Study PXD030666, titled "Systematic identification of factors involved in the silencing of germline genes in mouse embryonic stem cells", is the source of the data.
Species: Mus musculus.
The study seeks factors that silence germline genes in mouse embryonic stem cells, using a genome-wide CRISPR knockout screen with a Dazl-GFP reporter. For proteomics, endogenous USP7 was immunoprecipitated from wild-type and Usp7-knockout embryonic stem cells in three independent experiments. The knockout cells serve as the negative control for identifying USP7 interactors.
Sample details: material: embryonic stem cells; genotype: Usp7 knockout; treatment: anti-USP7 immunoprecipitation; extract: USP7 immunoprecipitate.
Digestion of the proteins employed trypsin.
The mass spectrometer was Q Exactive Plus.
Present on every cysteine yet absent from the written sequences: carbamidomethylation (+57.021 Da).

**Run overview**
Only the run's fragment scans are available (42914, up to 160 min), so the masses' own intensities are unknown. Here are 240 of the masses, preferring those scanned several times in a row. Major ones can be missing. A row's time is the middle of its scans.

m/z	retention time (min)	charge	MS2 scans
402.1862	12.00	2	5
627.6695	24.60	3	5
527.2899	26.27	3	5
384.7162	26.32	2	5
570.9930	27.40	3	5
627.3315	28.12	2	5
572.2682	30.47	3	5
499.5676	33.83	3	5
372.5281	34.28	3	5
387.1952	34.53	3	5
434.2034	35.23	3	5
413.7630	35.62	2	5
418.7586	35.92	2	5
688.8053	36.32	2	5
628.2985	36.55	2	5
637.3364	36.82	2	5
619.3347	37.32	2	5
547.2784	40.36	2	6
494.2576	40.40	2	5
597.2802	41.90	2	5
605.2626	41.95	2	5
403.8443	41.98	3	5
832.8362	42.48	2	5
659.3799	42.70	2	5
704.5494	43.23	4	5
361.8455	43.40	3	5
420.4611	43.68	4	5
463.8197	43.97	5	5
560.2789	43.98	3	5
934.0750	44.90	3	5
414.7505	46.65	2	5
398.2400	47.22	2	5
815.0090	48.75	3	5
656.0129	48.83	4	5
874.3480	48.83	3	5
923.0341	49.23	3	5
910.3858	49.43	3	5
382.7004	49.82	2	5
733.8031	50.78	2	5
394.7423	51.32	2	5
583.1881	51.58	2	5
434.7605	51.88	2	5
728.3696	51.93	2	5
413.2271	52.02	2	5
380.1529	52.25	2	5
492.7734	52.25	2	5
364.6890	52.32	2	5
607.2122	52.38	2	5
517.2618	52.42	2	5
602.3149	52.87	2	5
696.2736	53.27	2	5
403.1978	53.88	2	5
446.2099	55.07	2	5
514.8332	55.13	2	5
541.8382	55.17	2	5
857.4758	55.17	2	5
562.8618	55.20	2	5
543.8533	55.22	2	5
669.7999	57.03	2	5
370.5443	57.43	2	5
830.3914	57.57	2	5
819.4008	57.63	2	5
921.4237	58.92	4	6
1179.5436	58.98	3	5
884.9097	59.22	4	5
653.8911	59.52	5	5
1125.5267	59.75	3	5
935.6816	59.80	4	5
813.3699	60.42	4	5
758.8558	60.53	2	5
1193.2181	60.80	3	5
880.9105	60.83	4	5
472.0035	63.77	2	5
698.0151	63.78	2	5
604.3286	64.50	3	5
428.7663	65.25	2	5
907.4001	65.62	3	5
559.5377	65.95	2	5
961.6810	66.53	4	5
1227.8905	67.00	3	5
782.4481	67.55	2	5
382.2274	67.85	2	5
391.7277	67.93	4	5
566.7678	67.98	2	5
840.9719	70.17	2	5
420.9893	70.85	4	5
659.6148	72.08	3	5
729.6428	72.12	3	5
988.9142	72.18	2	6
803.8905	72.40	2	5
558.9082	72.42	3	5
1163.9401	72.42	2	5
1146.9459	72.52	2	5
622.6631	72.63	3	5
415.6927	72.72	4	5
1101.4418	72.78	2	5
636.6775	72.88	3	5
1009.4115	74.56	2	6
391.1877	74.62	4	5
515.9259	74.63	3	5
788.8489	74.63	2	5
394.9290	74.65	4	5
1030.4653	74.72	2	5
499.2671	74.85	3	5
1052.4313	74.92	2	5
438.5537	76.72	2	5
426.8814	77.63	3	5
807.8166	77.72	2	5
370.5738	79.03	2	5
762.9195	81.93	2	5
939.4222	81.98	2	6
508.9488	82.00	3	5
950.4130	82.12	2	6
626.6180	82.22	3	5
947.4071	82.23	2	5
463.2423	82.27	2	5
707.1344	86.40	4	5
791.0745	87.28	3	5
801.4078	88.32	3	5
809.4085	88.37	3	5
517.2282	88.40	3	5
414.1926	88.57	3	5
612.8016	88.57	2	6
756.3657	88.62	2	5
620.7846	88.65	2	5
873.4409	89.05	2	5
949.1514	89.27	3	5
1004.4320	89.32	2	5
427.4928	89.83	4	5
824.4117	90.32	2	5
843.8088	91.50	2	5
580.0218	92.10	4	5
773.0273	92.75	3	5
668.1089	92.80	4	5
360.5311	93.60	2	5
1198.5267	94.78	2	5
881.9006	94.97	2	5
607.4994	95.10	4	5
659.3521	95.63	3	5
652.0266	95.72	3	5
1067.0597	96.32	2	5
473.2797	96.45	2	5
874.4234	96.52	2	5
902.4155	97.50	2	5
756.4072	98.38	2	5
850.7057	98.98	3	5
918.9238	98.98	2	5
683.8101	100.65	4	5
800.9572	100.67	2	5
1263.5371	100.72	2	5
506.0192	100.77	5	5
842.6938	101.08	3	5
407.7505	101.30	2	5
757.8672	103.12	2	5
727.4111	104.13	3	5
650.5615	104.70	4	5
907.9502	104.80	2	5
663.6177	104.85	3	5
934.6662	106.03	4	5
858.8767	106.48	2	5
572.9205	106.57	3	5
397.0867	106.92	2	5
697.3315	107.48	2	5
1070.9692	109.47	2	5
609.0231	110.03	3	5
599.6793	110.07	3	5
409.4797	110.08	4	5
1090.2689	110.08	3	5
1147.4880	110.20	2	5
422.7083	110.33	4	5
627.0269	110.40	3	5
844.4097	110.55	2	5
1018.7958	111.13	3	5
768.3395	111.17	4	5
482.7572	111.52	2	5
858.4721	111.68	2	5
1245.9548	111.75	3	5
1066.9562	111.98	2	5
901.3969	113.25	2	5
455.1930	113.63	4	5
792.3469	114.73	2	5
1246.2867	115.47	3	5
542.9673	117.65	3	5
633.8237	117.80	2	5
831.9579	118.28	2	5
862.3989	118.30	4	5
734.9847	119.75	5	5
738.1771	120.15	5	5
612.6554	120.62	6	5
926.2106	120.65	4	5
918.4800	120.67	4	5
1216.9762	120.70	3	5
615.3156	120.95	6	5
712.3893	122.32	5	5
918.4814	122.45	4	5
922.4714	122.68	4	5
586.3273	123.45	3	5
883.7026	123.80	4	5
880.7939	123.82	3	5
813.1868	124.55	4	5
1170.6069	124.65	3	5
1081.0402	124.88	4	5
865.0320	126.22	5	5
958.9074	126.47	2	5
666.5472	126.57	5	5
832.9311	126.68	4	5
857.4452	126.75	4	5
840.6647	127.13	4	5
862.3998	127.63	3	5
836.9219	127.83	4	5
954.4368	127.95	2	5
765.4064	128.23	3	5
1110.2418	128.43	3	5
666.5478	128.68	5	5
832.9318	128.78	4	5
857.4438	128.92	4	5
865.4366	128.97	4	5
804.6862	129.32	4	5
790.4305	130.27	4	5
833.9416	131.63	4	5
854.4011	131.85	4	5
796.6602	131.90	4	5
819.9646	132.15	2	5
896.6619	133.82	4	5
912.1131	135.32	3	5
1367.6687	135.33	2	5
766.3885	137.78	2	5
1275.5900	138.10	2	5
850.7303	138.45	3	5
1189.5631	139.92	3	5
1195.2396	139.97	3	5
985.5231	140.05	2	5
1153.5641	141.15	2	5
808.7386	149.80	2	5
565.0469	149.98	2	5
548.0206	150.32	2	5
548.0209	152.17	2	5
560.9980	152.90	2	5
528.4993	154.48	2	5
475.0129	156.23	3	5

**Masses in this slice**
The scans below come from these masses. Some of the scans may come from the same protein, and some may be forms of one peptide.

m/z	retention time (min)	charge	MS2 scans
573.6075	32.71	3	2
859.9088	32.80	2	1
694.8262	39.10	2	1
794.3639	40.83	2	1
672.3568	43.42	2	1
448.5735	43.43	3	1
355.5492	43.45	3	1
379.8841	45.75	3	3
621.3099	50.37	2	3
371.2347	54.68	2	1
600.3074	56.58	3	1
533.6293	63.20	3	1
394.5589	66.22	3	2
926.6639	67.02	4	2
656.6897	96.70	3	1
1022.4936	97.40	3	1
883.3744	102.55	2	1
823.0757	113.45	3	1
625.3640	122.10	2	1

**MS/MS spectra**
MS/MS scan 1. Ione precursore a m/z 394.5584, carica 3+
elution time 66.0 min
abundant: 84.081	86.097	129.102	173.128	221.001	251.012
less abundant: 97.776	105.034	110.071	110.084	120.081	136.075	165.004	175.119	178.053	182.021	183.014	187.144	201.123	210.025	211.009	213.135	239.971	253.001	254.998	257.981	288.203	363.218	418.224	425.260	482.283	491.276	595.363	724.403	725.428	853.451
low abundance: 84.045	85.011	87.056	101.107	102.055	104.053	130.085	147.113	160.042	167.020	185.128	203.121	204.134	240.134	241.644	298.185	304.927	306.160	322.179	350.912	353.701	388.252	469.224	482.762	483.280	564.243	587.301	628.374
Candidates:
* SLKEELGHLR: 99%
From: Centrosomal protein CCDC61 (Ccdc61, Q3UJV1)
Assignments:
mz,ion
84.045,immonium E-H2O
84.081,immonium K-NH3
86.097,immonium L/I
101.107,immonium K
102.055,immonium E
110.071,immonium H
173.128,a2
175.119,y1
201.123,b2
213.135,y3 2+
241.644,y4 2+
288.203,y2
298.185,y5 2+
353.701,y6-H2O 2+
418.224,y7-H2O 2+
425.260,y3
482.283,y4
482.762,y8-NH3 2+
491.276,y8 2+
587.301,b5
595.363,y5
724.403,y6
853.451,y7

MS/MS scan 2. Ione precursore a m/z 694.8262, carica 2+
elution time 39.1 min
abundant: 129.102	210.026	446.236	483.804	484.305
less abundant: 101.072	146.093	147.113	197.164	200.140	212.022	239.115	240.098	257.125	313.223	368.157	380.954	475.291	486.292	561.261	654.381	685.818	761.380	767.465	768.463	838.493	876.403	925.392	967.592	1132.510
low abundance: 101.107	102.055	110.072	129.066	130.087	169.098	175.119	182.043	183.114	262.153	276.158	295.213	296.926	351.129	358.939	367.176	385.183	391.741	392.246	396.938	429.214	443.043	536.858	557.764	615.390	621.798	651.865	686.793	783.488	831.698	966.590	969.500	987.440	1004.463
Candidates:
* QQQQDSIDPSSR: 99%
From: Histone-lysine N-methyltransferase 2C (Kmt2c, Q8BRH4)
Assignments:
mz,ion
101.072,a1
175.119,y1
239.115,b2-H2O
240.098,b2-NH3
257.125,b2
262.153,y2
367.176,b3-H2O
368.157,b3-NH3
385.183,b3
429.214,y4-NH3
446.236,y4
557.764,y10-H2O 2+
561.261,y5
621.798,y11-H2O 2+
685.818,p-H2O 2+
761.380,y7
876.403,y8
925.392,b8-H2O
987.440,y9-NH3
1004.463,y9
1132.510,y10

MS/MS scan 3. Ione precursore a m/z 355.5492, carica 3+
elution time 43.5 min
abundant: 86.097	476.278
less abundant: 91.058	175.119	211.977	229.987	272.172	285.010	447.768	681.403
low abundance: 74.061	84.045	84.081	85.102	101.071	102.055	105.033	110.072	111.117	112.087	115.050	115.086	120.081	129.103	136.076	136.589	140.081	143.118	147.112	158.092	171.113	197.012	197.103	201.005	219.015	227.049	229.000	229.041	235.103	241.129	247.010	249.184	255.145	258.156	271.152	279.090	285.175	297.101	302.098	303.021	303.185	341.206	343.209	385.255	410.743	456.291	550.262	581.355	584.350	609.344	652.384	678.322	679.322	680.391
Candidates:
* LGGRPGALAPR: 99%
From: Centrosomal protein CCDC61 (Ccdc61, Q3UJV1)
Assignments:
mz,ion
86.097,immonium L/I
112.087,immonium R-NH3
115.050,int(GG)
136.589,y2 2+
143.118,a2
158.092,y1-NH3
171.113,b2
175.119,y1
255.145,y2-NH3
271.152,int(GGR)
272.172,y2
341.206,y7 2+
343.209,y3
410.743,y8-NH3 2+
447.768,y9 2+
456.291,y4
476.278,y10 2+
581.355,a7
584.350,y6
609.344,b7
681.403,y7

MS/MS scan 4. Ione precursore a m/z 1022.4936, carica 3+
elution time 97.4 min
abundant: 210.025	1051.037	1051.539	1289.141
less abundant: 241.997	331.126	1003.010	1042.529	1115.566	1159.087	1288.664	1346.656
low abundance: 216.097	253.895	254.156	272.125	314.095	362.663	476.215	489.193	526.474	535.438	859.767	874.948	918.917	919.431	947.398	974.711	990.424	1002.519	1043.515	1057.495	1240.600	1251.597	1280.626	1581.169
Candidates:
* SASQDPYSQ(deam)PPGTPRPLIDSYSQTSGTAR: 90%
From: Histone-lysine N-methyltransferase 2C (Kmt2c, Q8BRH4)
Assignments:
mz,ion
216.097,int(SQ)
331.126,int(SQD)
489.193,b5
874.948,y16 2+
1002.519,y19 2+
1042.529,y20-NH3 2+
1051.037,y20 2+
1051.539,y20 2+ iso1
1057.495,y10
1115.566,y21 2+
1159.087,y22 2+
1240.600,y23 2+
1280.626,y24-NH3 2+
1289.141,y24 2+
1346.656,y25 2+

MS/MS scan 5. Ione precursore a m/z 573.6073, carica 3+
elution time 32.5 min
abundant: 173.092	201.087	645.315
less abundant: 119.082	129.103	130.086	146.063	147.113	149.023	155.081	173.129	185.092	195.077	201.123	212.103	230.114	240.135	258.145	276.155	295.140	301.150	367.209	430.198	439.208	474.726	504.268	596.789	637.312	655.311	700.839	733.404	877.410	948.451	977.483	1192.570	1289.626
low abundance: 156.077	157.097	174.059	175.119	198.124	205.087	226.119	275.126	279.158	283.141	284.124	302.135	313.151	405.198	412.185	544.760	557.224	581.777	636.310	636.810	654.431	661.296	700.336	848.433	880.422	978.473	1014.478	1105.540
Candidates:
* AETQPSQEDTKVEEK: 99%
From: Histone-lysine N-methyltransferase 2C (Kmt2c, Q8BRH4)
Assignments:
mz,ion
129.103,y1-H2O
130.086,y1-NH3
147.113,y1
157.097,int(PS-CO)
173.092,a2
185.092,int(PS)
198.124,int(QP-CO)
201.087,b2
212.103,int(TQ-H2O)
226.119,int(QP)
230.114,int(TQ)
258.145,y2-H2O
276.155,y2
284.124,b3-H2O
295.140,int(QPS-H2O)
302.135,b3
313.151,int(QPS)
367.209,y6 2+
405.198,y3
412.185,b4-H2O
430.198,b4
504.268,y4
544.760,y9-NH3 2+
557.224,int(PSQED)
596.789,y10 2+
636.310,y11-H2O 2+
636.810,y11-H2O 2+ iso1
637.312,y11-H2O 2+ iso2
645.315,y11 2+
700.336,y12-H2O 2+
733.404,y6
848.433,y7
977.483,y8
1105.540,y9
1192.570,y10
1289.626,y11

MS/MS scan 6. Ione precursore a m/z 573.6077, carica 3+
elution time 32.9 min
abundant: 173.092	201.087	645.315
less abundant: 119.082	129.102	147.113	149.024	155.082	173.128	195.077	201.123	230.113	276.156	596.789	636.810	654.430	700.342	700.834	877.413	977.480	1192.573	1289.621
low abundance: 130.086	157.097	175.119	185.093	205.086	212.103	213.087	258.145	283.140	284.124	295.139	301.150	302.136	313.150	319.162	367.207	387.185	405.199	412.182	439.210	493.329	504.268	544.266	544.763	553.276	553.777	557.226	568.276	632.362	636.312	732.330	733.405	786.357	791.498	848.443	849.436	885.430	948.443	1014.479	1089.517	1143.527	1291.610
The same precursor as scan 5 and at about the same time. Shared peaks include scan 5's y6, y6 2+, y7, y8, y10, y10 2+, y11 and y11 2+.
Candidates:
* AETQPSQEDTKVEEK: 99%
From: Histone-lysine N-methyltransferase 2C (Kmt2c, Q8BRH4)
Assignments:
mz,ion
129.102,y1-H2O
130.086,y1-NH3
147.113,y1
157.097,int(PS-CO)
173.092,a2
185.093,int(PS)
201.087,b2
212.103,int(TQ-H2O)
230.113,int(TQ)
258.145,y2-H2O
276.156,y2
284.124,b3-H2O
295.139,int(QPS-H2O)
302.136,b3
313.150,int(QPS)
367.207,y6 2+
387.185,y3-H2O
405.199,y3
412.182,b4-H2O
504.268,y4
544.266,y9-H2O 2+
544.763,y9-NH3 2+
553.276,y9 2+
553.777,y9 2+ iso1
557.226,int(PSQED)
596.789,y10 2+
632.362,y5
636.312,y11-H2O 2+
636.810,y11-NH3 2+
645.315,y11 2+
700.342,y12-H2O 2+
700.834,y12-NH3 2+
733.405,y6
848.443,y7
977.480,y8
1192.573,y10
1289.621,y11

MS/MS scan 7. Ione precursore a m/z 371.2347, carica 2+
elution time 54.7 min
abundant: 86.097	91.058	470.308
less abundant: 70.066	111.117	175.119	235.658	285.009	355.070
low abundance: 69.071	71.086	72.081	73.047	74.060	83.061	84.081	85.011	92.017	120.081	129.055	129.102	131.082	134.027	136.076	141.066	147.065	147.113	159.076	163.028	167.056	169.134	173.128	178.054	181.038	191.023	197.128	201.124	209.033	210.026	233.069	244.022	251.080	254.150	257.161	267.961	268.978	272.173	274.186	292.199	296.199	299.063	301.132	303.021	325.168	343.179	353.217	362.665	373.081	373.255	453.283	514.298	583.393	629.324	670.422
Candidates:
* ASLPVVR: 99%
From: Sickle tail protein (Skt, A2AQ25)
Assignments:
mz,ion
70.066,immonium P
72.081,immonium V
86.097,immonium L/I
131.082,a2
141.066,b2-H2O
159.076,b2
169.134,int(PV-CO)
173.128,int(SL-CO)
175.119,y1
197.128,int(PV)
201.124,int(SL)
235.658,y4 2+
254.150,b3-H2O
257.161,y2-NH3
274.186,y2
292.199,y5 2+
296.199,int(PVV)
373.255,y3
453.283,y4-NH3
470.308,y4
583.393,y5
670.422,y6

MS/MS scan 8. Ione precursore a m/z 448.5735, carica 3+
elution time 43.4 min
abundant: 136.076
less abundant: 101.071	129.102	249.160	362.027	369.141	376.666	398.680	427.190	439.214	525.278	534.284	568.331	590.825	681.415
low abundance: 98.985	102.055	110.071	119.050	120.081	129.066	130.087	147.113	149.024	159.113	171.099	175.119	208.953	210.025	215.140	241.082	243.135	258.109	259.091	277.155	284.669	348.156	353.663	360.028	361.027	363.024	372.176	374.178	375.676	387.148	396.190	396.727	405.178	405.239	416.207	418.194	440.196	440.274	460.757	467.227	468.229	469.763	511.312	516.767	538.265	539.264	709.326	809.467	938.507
Candidates:
* YLEEQIGAHRK: 99%
From: Histone-lysine N-methyltransferase 2C (Kmt2c, Q8BRH4)
Assignments:
mz,ion
101.071,immonium Q
102.055,immonium E
110.071,immonium H
129.066,int(GA)
129.102,y1-H2O
130.087,y1-NH3
136.076,immonium Y
147.113,y1
215.140,int(LE-CO)
241.082,int(EE-H2O)
243.135,int(LE)
249.160,a2
258.109,int(EQ)
259.091,int(EE)
277.155,b2
284.669,y5 2+
369.141,int(EEQ-H2O)
372.176,int(LEE)
387.148,int(EEQ)
396.727,y7-NH3 2+
405.239,y7 2+
440.274,y3
460.757,y8-H2O 2+
469.763,y8 2+
511.312,y4
525.278,y9-H2O 2+
534.284,y9 2+
568.331,y5
590.825,y10 2+
681.415,y6
809.467,y7
938.507,y8

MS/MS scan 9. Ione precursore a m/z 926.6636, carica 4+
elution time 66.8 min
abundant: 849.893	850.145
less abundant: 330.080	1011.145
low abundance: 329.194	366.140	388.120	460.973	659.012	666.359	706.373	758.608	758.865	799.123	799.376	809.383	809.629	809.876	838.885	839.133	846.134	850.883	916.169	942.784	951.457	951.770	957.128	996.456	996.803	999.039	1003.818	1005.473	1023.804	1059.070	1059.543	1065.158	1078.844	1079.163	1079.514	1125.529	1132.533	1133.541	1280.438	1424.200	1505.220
Candidates: unidentified

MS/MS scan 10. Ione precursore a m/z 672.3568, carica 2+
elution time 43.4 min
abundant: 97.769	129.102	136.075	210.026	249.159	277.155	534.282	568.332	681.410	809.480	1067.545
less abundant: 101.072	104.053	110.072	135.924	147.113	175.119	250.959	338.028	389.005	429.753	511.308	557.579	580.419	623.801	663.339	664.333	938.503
The same neutral mass as scan 8, at another charge and at about the same time. Recurring here: that scan's b2, y1, y4, y5, y6, y7, y8 and y9 2+.
Candidates:
* YLEEQIGAHRK: 99%
From: Histone-lysine N-methyltransferase 2C (Kmt2c, Q8BRH4)
Assignments:
mz,ion
101.072,immonium Q
110.072,immonium H
129.102,y1-H2O
136.075,immonium Y
147.113,y1
249.159,a2
277.155,b2
511.308,y4
534.282,y9 2+
568.332,y5
663.339,p-H2O 2+
681.410,y6
809.480,y7
938.503,y8
1067.545,y9

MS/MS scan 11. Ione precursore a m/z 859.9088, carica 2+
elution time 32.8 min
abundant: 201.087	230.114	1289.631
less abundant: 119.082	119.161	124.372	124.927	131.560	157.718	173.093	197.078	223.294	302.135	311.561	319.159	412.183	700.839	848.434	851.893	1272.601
Same neutral mass as scan 6, at another charge and at about the same time. The peaks in common include scan 6's b2, b3, y7 and y11.
Candidates:
* AETQPSQEDTKVEEK: 90%
From: Histone-lysine N-methyltransferase 2C (Kmt2c, Q8BRH4)
Assignments:
mz,ion
173.093,a2
201.087,b2
230.114,int(TQ)
302.135,b3
412.183,b4-H2O
700.839,y12-NH3 2+
848.434,y7
1272.601,y11-NH3
1289.631,y11

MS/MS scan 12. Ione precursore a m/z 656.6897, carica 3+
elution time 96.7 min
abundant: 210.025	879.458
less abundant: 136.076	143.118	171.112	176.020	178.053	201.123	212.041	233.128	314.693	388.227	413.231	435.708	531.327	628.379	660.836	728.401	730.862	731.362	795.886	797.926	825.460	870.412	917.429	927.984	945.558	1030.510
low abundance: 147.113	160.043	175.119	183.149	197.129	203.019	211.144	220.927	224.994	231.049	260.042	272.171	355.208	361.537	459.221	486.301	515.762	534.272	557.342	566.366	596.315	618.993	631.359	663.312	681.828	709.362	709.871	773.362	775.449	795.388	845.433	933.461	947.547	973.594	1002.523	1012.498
Candidates:
* IPYGGSRPMAIPGNATIPR: 99%
From: Sickle tail protein (Skt, A2AQ25)
Assignments:
mz,ion
136.076,immonium Y
175.119,y1
183.149,a2
211.144,b2
272.171,y2
413.231,y8 2+
486.301,y4
515.762,b10 2+
557.342,y5
618.993,y18 3+
728.401,y7
797.926,y16 2+
825.460,y8
879.458,y17 2+
927.984,y18 2+
1002.523,a10
1012.498,b10-H2O
1030.510,b10

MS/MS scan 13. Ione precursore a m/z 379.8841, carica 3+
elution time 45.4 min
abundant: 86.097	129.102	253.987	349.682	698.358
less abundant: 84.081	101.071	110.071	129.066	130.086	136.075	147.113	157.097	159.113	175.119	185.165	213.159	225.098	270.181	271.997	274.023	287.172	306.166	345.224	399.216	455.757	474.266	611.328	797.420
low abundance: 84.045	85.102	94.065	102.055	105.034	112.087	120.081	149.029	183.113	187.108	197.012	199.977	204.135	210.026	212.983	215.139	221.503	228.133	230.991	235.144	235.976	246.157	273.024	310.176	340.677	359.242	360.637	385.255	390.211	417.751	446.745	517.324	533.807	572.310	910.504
Candidates:
* AGVLVSHEVAR: 99%
From: Histone-lysine N-methyltransferase 2C (Kmt2c, Q8BRH4)
Assignments:
mz,ion
84.045,immonium E-H2O
86.097,immonium L/I
101.071,a2
102.055,immonium E
110.071,immonium H
112.087,immonium R-NH3
129.066,b2
129.102,int(GV-CO)
157.097,int(GV)
159.113,int(VS-CO)
175.119,y1
185.165,int(VL-CO)
187.108,int(VS)
213.159,int(VL)
225.098,int(SH)
228.133,b3
246.157,y2
270.181,int(GVL)
306.166,y5 2+
340.677,y6-H2O 2+
345.224,y3
349.682,y6 2+
390.211,y7-H2O 2+
399.216,y7 2+
446.745,b9 2+
455.757,y8 2+
474.266,y4
533.807,y10 2+
611.328,y5
698.358,y6
797.420,y7
910.504,y8

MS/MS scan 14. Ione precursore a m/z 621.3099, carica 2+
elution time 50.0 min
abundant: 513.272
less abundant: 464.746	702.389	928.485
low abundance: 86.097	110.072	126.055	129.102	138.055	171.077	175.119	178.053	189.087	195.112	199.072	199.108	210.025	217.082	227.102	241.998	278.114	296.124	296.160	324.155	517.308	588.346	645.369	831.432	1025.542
Candidates:
* ESPPEGGAGATLR: 99%
From: LINE-1 type transposase domain-containing protein 1 (L1td1, Q587J6)
Assignments:
mz,ion
86.097,immonium L/I
175.119,y1
189.087,a2
195.112,int(PP)
199.072,b2-H2O
199.108,int(PE-CO)
217.082,b2
227.102,int(PE)
296.124,b3-H2O
324.155,int(PPE)
464.746,y10 2+
513.272,y11 2+
517.308,y5
588.346,y6
645.369,y7
702.389,y8
831.432,y9
928.485,y10
1025.542,y11

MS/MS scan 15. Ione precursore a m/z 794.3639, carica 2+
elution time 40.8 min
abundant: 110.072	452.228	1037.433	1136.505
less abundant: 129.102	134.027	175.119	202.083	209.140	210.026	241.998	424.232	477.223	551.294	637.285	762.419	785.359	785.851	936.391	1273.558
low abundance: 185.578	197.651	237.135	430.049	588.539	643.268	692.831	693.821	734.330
Candidates:
* SNLHVTSQEDAACR: 99%
From: Sickle tail protein (Skt, A2AQ25)
Assignments:
mz,ion
110.072,immonium H
175.119,y1
202.083,b2
209.140,int(HV-CO)
237.135,int(HV)
424.232,a4
452.228,b4
477.223,y4
551.294,b5
637.285,y11 2+
693.821,y12 2+
785.359,p-H2O 2+
785.851,p-NH3 2+
936.391,y8
1037.433,y9
1136.505,y10
1273.558,y11

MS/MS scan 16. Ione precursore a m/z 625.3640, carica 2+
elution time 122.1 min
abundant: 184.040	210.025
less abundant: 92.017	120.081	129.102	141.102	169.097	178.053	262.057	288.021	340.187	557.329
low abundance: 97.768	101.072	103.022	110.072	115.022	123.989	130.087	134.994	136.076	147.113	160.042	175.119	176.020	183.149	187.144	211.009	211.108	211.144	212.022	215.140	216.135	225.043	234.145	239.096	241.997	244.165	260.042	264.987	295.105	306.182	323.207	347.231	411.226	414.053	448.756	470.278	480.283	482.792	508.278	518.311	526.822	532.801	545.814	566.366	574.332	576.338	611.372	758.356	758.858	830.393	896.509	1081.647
Candidates: no peptide assigned

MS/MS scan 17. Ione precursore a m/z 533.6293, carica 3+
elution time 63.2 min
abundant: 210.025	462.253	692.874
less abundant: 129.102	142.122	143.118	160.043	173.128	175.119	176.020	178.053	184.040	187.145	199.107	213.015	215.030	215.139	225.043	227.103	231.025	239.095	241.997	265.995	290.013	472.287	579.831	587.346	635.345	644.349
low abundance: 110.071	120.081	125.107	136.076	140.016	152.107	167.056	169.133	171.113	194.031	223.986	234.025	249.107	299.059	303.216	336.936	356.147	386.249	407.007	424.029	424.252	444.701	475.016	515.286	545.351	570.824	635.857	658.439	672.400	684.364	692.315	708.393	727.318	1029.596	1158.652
Candidates:
* LTPEEEEILNKKR: 99%
From: Small ribosomal subunit protein eS8 (Rps8, P62242)
Assignments:
mz,ion
175.119,y1
187.145,a2
215.139,b2
303.216,y2
356.147,int(PEE)
462.253,y11 3+
545.351,y4
570.824,y9-H2O 2+
579.831,y9 2+
635.345,y10-H2O 2+
644.349,y10 2+
658.439,y5
684.364,y11-NH3 2+
692.874,y11 2+
727.318,int(PEEEEI)
1029.596,y8
1158.652,y9

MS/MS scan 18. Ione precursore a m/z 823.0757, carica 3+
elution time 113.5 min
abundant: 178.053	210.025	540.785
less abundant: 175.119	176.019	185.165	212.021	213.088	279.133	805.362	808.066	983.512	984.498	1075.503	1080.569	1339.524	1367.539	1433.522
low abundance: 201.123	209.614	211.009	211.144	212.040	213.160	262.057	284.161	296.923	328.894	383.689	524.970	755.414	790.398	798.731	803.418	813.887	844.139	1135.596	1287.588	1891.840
Candidates:
* IPNSYEVSNAPDVPPMGLVSSHR isolated at M+1: 90%
From: Histone-lysine N-methyltransferase 2C (Kmt2c, Q8BRH4)
Assignments:
mz,ion
175.119,y1
211.144,b2
540.785,y10 2+
755.414,y7
983.512,y9
1075.503,b10
1080.569,y10
1287.588,b12

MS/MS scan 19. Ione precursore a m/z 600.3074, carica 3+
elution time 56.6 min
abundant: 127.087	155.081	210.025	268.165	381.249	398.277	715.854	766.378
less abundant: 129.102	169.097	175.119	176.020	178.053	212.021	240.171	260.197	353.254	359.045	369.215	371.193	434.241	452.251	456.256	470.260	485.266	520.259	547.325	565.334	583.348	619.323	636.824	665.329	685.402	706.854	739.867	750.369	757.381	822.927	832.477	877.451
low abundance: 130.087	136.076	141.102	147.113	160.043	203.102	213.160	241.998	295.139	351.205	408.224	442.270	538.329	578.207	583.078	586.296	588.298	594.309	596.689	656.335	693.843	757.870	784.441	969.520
Candidates:
* GPLTTGTSDHFTKPSPR: 99%
From: Histone-lysine N-methyltransferase 2C (Kmt2c, Q8BRH4)
Assignments:
mz,ion
127.087,a2
155.081,b2
175.119,y1
203.102,int(TT)
240.171,a3
268.165,b3
351.205,b4-H2O
369.215,b4
408.224,y7-NH3 2+
452.251,b5-H2O
456.256,y4
470.260,b5
485.266,y8 2+
586.296,y10 2+
594.309,p-H2O 3+
636.824,y11 2+
665.329,y12 2+
685.402,y6
706.854,y13-H2O 2+
715.854,y13 2+
757.870,y14-NH3 2+
766.378,y14 2+
822.927,y15 2+
969.520,y8

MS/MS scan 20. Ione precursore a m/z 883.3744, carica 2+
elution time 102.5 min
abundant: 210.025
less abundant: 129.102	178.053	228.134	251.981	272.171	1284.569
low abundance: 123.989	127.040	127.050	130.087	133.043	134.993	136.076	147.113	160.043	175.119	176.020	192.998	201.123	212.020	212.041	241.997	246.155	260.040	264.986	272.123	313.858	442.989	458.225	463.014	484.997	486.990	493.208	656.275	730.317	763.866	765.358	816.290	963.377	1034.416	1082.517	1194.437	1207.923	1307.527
Candidates:
* ISEQLCAFCYCGEK isolated at M+1: 90%
From: Histone-lysine N-methyltransferase 2C (Kmt2c, Q8BRH4)
Assignments:
mz,ion
129.102,y1-H2O
130.087,y1-NH3
133.043,immonium C(cam)
136.076,immonium Y
147.113,y1
201.123,b2
458.225,b4
493.208,y4
656.275,y5
816.290,y6
963.377,y7
1034.416,y8
1194.437,y9
1307.527,y10

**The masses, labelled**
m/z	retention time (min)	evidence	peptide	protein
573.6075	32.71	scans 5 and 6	AETQPSQEDTKVEEK	Kmt2c
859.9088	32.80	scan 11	AETQPSQEDTKVEEK	Kmt2c
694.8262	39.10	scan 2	QQQQDSIDPSSR	Kmt2c
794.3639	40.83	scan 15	SNLHVTSQEDAACR	Skt
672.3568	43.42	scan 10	YLEEQIGAHRK	Kmt2c
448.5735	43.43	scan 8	YLEEQIGAHRK	Kmt2c
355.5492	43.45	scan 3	LGGRPGALAPR	Ccdc61
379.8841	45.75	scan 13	AGVLVSHEVAR	Kmt2c
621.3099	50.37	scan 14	ESPPEGGAGATLR	L1td1
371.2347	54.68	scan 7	ASLPVVR	Skt
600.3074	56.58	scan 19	GPLTTGTSDHFTKPSPR	Kmt2c
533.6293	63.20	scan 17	LTPEEEEILNKKR	Rps8
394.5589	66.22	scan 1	SLKEELGHLR	Ccdc61
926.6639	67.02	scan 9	unknown	-
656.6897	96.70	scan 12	IPYGGSRPMAIPGNATIPR	Skt
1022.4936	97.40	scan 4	SASQDPYSQ(deam)PPGTPRPLIDSYSQTSGTAR	Kmt2c
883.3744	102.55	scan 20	ISEQLCAFCYCGEK isolated at M+1	Kmt2c
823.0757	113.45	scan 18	IPNSYEVSNAPDVPPMGLVSSHR isolated at M+1	Kmt2c
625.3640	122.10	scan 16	unknown	-

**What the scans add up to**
- Scans 1 and 3: 2 peptides of Centrosomal protein CCDC61 (Ccdc61, Q3UJV1). These scans cover residues 100-110 and 154-163 of its 511 residues.
- Scans 2, 4, 5, 6, 8, 10, 11, 13, 18, 19 and 20: 8 peptides of Histone-lysine N-methyltransferase 2C (Kmt2c, Q8BRH4). These scans cover residues 129-142, 1708-1719, 1993-2009, 2118-2146, 3190-3200, 3718-3732, 3923-3933 and 4102-4124 of its 4903 residues.
- Scans 7, 12 and 15: 3 peptides of Sickle tail protein (Skt, A2AQ25). These scans cover residues 28-41, 168-174 and 330-348 of its 1946 residues.